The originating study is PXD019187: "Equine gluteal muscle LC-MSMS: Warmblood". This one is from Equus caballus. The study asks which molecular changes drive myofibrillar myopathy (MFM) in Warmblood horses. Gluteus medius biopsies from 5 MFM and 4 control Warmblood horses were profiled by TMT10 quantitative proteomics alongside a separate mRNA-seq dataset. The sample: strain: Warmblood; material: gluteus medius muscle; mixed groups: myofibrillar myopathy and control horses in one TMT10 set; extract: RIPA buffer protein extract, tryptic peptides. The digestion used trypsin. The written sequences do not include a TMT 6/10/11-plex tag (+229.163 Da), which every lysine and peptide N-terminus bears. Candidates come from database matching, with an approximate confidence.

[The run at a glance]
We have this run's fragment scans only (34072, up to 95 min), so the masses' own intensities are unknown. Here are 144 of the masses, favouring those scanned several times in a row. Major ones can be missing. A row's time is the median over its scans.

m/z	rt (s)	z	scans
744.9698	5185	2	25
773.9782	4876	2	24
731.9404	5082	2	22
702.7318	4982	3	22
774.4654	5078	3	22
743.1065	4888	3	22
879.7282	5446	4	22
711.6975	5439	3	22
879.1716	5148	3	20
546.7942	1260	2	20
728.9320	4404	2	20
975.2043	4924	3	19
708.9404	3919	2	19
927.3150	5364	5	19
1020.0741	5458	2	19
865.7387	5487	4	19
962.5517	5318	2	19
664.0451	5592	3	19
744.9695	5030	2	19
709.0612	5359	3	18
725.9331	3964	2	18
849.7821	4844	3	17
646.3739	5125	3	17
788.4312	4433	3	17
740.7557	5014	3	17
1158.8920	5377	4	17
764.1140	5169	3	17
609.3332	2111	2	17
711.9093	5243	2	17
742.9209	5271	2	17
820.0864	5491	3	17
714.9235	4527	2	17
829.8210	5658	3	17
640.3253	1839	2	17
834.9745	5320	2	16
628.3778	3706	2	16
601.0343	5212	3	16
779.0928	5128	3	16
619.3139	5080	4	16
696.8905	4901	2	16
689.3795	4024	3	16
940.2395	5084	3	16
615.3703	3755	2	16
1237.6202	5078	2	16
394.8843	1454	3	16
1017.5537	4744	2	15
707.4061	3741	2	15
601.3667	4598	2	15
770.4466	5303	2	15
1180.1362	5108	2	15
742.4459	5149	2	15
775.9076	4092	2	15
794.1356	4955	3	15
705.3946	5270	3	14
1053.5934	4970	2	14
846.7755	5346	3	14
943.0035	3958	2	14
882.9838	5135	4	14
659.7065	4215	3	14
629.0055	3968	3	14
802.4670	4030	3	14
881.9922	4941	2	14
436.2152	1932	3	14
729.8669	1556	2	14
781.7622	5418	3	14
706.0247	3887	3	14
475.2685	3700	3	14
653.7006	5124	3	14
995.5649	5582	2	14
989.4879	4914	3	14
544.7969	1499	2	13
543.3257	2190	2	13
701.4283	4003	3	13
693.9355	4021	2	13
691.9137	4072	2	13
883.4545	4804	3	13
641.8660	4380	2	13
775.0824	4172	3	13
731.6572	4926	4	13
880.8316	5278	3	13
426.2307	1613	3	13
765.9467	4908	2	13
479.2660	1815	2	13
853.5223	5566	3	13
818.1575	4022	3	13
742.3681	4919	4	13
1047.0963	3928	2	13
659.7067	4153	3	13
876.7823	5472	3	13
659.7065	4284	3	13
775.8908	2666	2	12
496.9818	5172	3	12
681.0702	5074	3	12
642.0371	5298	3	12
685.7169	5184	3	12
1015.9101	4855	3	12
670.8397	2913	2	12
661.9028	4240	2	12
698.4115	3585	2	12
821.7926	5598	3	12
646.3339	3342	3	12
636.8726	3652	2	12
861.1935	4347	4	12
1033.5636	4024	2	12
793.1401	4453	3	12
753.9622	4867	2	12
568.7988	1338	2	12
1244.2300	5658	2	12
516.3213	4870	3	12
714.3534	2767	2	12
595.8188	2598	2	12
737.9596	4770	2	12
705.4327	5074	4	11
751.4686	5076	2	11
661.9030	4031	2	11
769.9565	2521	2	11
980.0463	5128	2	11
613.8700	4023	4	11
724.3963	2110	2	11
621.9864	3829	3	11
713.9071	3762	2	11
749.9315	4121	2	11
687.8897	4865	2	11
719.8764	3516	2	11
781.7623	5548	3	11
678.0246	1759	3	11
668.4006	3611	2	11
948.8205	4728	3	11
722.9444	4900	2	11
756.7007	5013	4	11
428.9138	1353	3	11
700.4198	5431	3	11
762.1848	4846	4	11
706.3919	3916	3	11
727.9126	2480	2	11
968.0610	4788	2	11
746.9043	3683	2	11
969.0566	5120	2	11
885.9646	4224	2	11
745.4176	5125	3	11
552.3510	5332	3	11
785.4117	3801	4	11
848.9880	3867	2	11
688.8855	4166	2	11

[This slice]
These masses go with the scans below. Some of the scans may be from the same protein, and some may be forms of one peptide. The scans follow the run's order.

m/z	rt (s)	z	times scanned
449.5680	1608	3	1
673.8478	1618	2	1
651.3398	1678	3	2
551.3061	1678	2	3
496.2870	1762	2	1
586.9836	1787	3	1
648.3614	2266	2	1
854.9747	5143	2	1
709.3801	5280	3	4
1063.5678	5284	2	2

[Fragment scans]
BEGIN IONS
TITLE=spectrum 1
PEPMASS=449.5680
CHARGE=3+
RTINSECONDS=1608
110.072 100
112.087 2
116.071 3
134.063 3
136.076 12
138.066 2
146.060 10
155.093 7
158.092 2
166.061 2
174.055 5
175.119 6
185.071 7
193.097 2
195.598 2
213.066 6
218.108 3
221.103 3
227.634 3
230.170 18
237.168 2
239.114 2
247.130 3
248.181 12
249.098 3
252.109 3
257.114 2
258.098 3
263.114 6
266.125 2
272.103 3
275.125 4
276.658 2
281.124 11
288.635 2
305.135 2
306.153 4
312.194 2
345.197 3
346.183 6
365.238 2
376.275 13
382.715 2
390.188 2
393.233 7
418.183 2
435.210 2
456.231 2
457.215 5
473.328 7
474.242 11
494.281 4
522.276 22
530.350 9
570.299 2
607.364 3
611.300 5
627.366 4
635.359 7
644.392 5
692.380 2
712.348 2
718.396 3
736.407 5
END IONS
Top candidate: YEITHQGNR
Estimated probability: 99%
What each peak is: 175.119 y1, 346.183 y3, 474.242 y4, 611.300 y5, 306.153 y5++, 712.348 y6, 393.233 b1, 522.276 b2, 635.359 b3, 736.407 b4, 158.092 y1-NH3, 456.231 y4-H2O, 457.215 y4-NH3, 718.396 b4-H2O, 365.238 a1, 494.281 a2, 607.364 a3, 221.103 int TH-H2O, 239.114 int TH, 266.125 int HQ, 110.072 imm(H), 112.087 imm(R-NH3), 136.076 imm(Y), 230.170 intact tag

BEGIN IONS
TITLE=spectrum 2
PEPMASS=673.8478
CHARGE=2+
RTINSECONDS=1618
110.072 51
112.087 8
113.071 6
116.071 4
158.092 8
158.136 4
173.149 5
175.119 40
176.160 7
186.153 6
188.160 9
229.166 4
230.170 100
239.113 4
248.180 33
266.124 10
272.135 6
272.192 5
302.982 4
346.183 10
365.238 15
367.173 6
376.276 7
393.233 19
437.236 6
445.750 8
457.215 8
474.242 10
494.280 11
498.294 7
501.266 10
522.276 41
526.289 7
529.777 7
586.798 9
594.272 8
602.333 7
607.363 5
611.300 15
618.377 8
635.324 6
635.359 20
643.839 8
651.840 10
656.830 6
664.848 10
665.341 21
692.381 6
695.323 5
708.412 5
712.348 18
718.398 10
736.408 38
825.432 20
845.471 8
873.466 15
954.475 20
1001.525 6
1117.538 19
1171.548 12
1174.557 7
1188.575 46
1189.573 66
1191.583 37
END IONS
Same neutral mass as scan 1, at another charge and at about the same time. Recurring here: that scan's b2, b3, b4, y1, y3, y4, y5 and y6.
Top candidate: YEITHQGNR
Estimated probability: 99%
What each peak is: 175.119 y1, 346.183 y3, 474.242 y4, 611.300 y5, 712.348 y6, 825.432 y7, 954.475 y8, 393.233 b1, 522.276 b2, 635.359 b3, 736.408 b4, 873.466 b5, 437.236 b5++, 1001.525 b6, 501.266 b6++, 529.777 b7++, 586.798 b8++, 158.092 y1-NH3, 272.135 y2-NH3, 457.215 y4-NH3, 594.272 y5-NH3, 695.323 y6-NH3, 718.398 b4-H2O, 365.238 a1, 494.280 a2, 607.363 a3, 708.412 a4, 845.471 a5, 664.848 precursor-H2O++, 665.341 precursor-NH3++, 239.113 int TH, 266.124 int HQ, 367.173 int THQ, 110.072 imm(H), 112.087 imm(R-NH3), 230.170 intact tag

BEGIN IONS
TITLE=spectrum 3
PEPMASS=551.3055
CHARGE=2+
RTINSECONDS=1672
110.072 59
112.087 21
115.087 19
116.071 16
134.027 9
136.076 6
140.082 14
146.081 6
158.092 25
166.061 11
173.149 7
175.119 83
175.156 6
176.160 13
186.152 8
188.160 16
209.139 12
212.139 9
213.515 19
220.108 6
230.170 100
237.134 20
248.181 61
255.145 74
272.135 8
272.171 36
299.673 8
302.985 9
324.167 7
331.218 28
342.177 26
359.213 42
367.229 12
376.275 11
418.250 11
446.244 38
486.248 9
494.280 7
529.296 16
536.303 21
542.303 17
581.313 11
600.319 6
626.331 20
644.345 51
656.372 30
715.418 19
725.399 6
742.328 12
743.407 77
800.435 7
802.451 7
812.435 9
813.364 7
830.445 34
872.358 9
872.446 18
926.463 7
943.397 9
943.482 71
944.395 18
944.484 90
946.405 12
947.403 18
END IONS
Top candidate: ESPTVSPR
Estimated probability: 99%
What each peak is: 175.119 y1, 272.171 y2, 656.372 y6, 359.213 b1, 446.244 b2, 644.345 b4, 743.407 b5, 830.445 b6, 158.092 y1-NH3, 255.145 y2-NH3, 342.177 y3-NH3, 626.331 b4-H2O, 725.399 b5-H2O, 812.435 b6-H2O, 331.218 a1, 418.250 a2, 715.418 a5, 802.451 a6, 542.303 precursor-H2O++, 112.087 imm(R-NH3), 230.170 intact tag

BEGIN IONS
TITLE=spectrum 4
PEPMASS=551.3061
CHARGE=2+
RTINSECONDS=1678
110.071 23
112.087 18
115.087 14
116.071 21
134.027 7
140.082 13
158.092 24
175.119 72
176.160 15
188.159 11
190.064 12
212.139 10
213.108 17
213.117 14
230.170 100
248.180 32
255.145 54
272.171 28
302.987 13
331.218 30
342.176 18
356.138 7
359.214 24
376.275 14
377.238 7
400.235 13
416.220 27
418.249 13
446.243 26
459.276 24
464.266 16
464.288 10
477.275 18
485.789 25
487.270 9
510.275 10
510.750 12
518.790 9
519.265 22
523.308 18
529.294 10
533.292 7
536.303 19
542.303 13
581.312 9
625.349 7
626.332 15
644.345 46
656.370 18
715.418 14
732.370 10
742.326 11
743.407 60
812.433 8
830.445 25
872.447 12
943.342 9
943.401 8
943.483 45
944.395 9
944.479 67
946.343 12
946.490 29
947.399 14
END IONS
The same precursor as scan 3 and at about the same time. Shared peaks include that scan's b1, b2, b4, b5, b6, y1, y2 and y6.
Top candidate: ESPTVSPR
Estimated probability: 99%
What each peak is: 175.119 y1, 272.171 y2, 656.370 y6, 359.214 b1, 446.243 b2, 644.345 b4, 743.407 b5, 830.445 b6, 158.092 y1-NH3, 255.145 y2-NH3, 342.176 y3-NH3, 626.332 b4-H2O, 812.433 b6-H2O, 331.218 a1, 418.249 a2, 715.418 a5, 542.303 precursor-H2O++, 112.087 imm(R-NH3), 230.170 intact tag

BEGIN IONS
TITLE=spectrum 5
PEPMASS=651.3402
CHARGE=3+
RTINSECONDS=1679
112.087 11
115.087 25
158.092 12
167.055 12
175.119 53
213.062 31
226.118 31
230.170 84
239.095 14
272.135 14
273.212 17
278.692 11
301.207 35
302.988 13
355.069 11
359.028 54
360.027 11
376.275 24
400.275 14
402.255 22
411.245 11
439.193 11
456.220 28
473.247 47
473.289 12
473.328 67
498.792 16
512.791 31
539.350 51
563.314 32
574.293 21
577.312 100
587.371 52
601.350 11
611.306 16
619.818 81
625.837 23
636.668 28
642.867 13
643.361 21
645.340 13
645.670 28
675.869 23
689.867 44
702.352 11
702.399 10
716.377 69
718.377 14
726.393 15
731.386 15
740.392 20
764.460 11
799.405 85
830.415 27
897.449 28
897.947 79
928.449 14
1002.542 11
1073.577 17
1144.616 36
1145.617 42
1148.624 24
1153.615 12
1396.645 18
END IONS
Top candidate: AVRPQGGEEPQTPSNR
Estimated probability: 99%
What each peak is: 175.119 y1, 473.247 y4, 574.293 y5, 702.352 y6, 799.405 y7, 928.449 y8, 1396.645 y13, 301.207 b1, 400.275 b2, 278.692 b3++, 512.791 b8++, 1153.615 b9, 577.312 b9++, 625.837 b10++, 689.867 b11++, 740.392 b12++, 158.092 y1-NH3, 272.135 y2-NH3, 456.220 y4-NH3, 539.350 b3-NH3, 764.460 b5-NH3, 411.245 b6-NH3++, 731.386 b12-H2O++, 273.212 a1, 645.340 precursor-H2O+++, 645.670 precursor-NH3+++, 226.118 int PQ, 112.087 imm(R-NH3), 230.170 intact tag
Looks chimeric with: ATAQDNPK [z=2] - 376.275 y1, 402.255 b2, 473.289 b3, 473.328 y2, 587.371 y3, 601.350 b4, 702.399 y4, 716.377 b5, 830.415 b6, 1002.542 y7

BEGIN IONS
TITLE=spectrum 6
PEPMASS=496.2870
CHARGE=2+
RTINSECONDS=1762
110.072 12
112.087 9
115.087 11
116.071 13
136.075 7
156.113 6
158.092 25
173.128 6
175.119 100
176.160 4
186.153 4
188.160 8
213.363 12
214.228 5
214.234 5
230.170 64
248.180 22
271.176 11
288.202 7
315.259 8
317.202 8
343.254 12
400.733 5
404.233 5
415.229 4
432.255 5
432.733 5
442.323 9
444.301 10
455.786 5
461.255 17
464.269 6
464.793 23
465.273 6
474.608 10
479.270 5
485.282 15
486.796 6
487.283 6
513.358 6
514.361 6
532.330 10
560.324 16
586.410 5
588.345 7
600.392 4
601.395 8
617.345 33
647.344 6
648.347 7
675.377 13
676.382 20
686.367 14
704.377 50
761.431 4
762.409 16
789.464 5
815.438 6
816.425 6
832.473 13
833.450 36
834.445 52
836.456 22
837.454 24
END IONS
Top candidate: SSGVGSIR
Estimated probability: 99%
What each peak is: 175.119 y1, 288.202 y2, 432.255 y4, 588.345 y6, 675.377 y7, 317.202 b1, 404.233 b2, 461.255 b3, 560.324 b4, 617.345 b5, 704.377 b6, 158.092 y1-NH3, 271.176 y2-NH3, 415.229 y4-NH3, 686.367 b6-H2O, 532.330 a4, 676.382 a6, 487.283 precursor-H2O++, 112.087 imm(R-NH3), 230.170 intact tag

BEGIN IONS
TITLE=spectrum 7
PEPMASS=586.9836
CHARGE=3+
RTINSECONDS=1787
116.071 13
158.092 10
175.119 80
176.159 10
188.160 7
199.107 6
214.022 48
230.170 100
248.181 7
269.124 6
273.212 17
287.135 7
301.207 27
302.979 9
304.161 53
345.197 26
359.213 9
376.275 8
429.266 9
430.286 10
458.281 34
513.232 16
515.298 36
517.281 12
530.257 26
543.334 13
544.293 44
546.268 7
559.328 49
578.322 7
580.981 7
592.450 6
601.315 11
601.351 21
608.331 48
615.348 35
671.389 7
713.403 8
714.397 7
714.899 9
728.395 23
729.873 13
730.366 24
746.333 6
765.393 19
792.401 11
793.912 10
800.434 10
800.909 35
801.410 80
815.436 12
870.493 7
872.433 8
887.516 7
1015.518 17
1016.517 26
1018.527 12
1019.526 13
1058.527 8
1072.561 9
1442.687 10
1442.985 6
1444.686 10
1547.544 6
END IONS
Top candidate: AAGDGEAAKPEER
Estimated probability: 99%
What each peak is: 175.119 y1, 304.161 y2, 530.257 y4, 887.516 y5, 515.298 y7++, 608.331 y9++, 729.873 y12++, 301.207 b1, 429.266 b3, 544.293 b4, 601.315 b5, 872.433 b8, 615.348 b9++, 728.395 b11++, 158.092 y1-NH3, 287.135 y2-NH3, 513.232 y4-NH3, 870.493 y5-NH3, 273.212 a1, 580.981 precursor-H2O+++, 713.403 int KPEE, 230.170 intact tag

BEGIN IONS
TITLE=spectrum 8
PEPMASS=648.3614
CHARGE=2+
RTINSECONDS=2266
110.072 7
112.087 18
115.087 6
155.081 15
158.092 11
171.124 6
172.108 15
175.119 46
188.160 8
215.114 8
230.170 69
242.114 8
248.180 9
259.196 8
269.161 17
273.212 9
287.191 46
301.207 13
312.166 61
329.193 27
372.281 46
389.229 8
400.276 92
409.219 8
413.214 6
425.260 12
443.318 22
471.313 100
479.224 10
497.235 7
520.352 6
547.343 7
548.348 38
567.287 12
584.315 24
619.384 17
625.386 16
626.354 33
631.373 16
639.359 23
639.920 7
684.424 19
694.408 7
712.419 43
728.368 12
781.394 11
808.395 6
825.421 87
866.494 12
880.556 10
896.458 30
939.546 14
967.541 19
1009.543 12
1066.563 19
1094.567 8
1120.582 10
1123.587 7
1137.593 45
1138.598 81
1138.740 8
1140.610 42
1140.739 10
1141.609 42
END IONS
Top candidate: GLAPGSPGTPGR
Estimated probability: 99%
What each peak is: 175.119 y1, 329.193 y3, 584.315 y6, 728.368 y8, 825.421 y9, 413.214 y9++, 896.458 y10, 1009.543 y11, 287.191 b1, 400.276 b2, 471.313 b3, 625.386 b5, 712.419 b6, 866.494 b8, 967.541 b9, 158.092 y1-NH3, 215.114 y2-NH3, 312.166 y3-NH3, 567.287 y6-NH3, 808.395 y9-NH3, 694.408 b6-H2O, 259.196 a1, 372.281 a2, 443.318 a3, 684.424 a6, 939.546 a9, 639.359 precursor-H2O++, 155.081 int PG, 242.114 int PGS, 497.235 int PGSPGT, 112.087 imm(R-NH3), 230.170 intact tag

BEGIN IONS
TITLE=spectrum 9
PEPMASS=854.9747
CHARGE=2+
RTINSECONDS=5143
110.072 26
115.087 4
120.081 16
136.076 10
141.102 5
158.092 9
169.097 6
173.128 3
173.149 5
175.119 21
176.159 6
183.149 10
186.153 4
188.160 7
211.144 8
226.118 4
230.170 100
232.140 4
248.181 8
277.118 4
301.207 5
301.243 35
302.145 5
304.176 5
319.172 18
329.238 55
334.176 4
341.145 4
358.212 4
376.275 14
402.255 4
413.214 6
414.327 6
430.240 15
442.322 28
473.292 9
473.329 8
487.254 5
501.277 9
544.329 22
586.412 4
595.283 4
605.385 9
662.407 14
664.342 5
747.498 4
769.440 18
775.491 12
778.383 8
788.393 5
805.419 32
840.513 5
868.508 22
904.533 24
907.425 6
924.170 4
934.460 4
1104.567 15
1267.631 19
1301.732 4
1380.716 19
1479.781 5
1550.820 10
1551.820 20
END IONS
Top candidate: VIYGLEPIFESGR
Estimated probability: 99%
What each peak is: 175.119 y1, 232.140 y2, 319.172 y3, 595.283 y5, 805.419 y7, 934.460 y8, 1104.567 y10, 1267.631 y11, 1380.716 y12, 329.238 b1, 442.322 b2, 605.385 b3, 662.407 b4, 775.491 b5, 904.533 b6, 158.092 y1-NH3, 302.145 y3-NH3, 788.393 y7-NH3, 301.243 a1, 414.327 a2, 747.498 a5, 183.149 int PI-CO, 211.144 int PI, 277.118 int FE, 334.176 int IYG, 358.212 int PIF, 487.254 int EPIF, 120.081 imm(F), 136.076 imm(Y), 230.170 intact tag

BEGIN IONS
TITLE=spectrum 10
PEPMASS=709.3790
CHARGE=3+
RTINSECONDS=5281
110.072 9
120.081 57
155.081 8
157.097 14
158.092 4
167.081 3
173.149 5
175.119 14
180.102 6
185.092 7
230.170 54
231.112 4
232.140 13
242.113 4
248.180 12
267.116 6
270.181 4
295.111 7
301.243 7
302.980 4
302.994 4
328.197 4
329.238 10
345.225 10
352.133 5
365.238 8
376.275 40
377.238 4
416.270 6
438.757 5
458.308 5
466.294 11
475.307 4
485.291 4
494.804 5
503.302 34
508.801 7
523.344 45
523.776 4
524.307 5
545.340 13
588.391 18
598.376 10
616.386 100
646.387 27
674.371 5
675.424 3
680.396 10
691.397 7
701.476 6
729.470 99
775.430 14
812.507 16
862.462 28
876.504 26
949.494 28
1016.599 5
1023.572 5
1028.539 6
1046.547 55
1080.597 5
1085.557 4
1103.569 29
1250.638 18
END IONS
Top candidate: VSSLLM(ox)FGPSSETSLLGR
Estimated probability: 99%
What each peak is: 175.119 y1, 232.140 y2, 345.225 y3, 458.308 y4, 545.340 y5, 646.387 y6, 775.430 y7, 862.462 y8, 949.494 y9, 1046.547 y10, 523.776 y10++, 1103.569 y11, 1250.638 y12, 329.238 b1, 416.270 b2, 503.302 b3, 616.386 b4, 729.470 b5, 876.504 b6, 1023.572 b7, 1080.597 b8, 158.092 y1-NH3, 328.197 y3-NH3, 1028.539 y10-H2O, 1085.557 y11-H2O, 485.291 b3-H2O, 598.376 b4-H2O, 812.507 b6-CH4SO, 1016.599 b8-CH4SO, 301.243 a1, 475.307 a3, 588.391 a4, 701.476 a5, 155.081 int GP, 157.097 int PS-CO, 167.081 int PS-H2O, 185.092 int PS, 242.113 int GPS, 267.116 int M(ox)F-CO, 295.111 int M(ox)F, 352.133 int M(ox)FG, 120.081 imm(F), 230.170 intact tag

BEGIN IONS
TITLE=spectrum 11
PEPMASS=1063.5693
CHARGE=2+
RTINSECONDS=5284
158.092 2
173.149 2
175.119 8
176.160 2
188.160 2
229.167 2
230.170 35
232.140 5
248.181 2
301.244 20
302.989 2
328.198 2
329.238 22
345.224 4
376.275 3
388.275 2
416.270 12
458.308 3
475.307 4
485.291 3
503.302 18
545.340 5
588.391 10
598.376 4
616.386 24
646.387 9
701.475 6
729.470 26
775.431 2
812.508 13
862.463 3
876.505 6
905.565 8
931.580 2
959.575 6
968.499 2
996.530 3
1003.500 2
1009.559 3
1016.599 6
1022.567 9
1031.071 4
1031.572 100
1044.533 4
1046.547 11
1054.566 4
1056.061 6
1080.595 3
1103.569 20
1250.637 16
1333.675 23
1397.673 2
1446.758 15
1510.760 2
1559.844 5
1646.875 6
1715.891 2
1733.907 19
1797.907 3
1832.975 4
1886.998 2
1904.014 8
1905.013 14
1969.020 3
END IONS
Same neutral mass as scan 10, in a different charge state and at about the same time. The peaks in common include scan 10's y4, y5, y6, y7, y8, y10, y11 and y12.
Top candidate: VSSLLM(ox)FGPSSETSLLGR
Estimated probability: 99%
What each peak is: 175.119 y1, 232.140 y2, 345.224 y3, 458.308 y4, 545.340 y5, 646.387 y6, 775.431 y7, 862.463 y8, 1046.547 y10, 1103.569 y11, 1250.637 y12, 1397.673 y13, 1510.760 y14, 1797.907 y17, 329.238 b1, 416.270 b2, 503.302 b3, 616.386 b4, 729.470 b5, 876.505 b6, 1080.595 b8, 158.092 y1-NH3, 328.198 y3-NH3, 1333.675 y13-CH4SO, 1446.758 y14-CH4SO, 1559.844 y15-CH4SO, 1646.875 y16-CH4SO, 1733.907 y17-CH4SO, 485.291 b3-H2O, 598.376 b4-H2O, 812.508 b6-CH4SO, 959.575 b7-CH4SO, 1016.599 b8-CH4SO, 301.244 a1, 388.275 a2, 475.307 a3, 588.391 a4, 701.475 a5, 1031.572 precursor-CH4SO++, 1054.566 precursor-H2O++, 230.170 intact tag

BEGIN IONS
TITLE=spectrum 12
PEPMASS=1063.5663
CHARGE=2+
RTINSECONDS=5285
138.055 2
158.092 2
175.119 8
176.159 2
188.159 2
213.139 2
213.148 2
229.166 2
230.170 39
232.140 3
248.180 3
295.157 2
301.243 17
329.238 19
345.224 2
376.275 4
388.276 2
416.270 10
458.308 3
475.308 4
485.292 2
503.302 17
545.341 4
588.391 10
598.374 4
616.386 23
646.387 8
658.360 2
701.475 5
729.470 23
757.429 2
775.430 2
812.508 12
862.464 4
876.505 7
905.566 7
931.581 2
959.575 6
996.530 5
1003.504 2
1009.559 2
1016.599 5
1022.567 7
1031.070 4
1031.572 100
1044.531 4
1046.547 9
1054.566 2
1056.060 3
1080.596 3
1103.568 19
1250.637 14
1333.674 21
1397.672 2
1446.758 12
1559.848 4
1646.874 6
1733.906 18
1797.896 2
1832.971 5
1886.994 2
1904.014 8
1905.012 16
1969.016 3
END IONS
Same neutral mass as scan 10, at another charge and at about the same time. Recurring here: scan 10's y4, y5, y6, y7, y8, y10, y11 and y12.
Top candidate: VSSLLM(ox)FGPSSETSLLGR
Estimated probability: 99%
What each peak is: 175.119 y1, 232.140 y2, 345.224 y3, 458.308 y4, 545.341 y5, 646.387 y6, 775.430 y7, 862.464 y8, 1046.547 y10, 1103.568 y11, 1250.637 y12, 1397.672 y13, 1797.896 y17, 329.238 b1, 416.270 b2, 503.302 b3, 616.386 b4, 729.470 b5, 876.505 b6, 1080.596 b8, 158.092 y1-NH3, 1333.674 y13-CH4SO, 1446.758 y14-CH4SO, 1559.848 y15-CH4SO, 1646.874 y16-CH4SO, 1733.906 y17-CH4SO, 485.292 b3-H2O, 598.374 b4-H2O, 812.508 b6-CH4SO, 959.575 b7-CH4SO, 1016.599 b8-CH4SO, 301.243 a1, 388.276 a2, 475.308 a3, 588.391 a4, 701.475 a5, 1031.572 precursor-CH4SO++, 1054.566 precursor-H2O++, 230.170 intact tag

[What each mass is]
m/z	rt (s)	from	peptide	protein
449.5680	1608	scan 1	YEITHQGNR	ZNF592
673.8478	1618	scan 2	YEITHQGNR	ZNF592
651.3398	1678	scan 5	AVRPQGGEEPQTPSNR	ZNF592
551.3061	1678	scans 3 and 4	ESPTVSPR	ZNF592
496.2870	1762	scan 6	SSGVGSIR	ZNF592
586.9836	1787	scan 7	AAGDGEAAKPEER	ZNF592
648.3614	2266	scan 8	GLAPGSPGTPGR	ZNF592
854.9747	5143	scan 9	VIYGLEPIFESGR	ZNF592
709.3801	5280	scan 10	VSSLLM(ox)FGPSSETSLLGR	ZNF592
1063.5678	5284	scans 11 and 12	VSSLLM(ox)FGPSSETSLLGR	ZNF592

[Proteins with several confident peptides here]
- Scans 1, 2, 3, 4, 5, 6, 7, 8, 9, 10, 11 and 12: 8 peptides of Alpha-protein kinase 3 (ZNF592, A0A3Q2H1S7). These scans cover residues 246-254, 500-507, 547-562, 1275-1295, 1300-1311, 1529-1541 and 1547-1564 of its 1806 residues.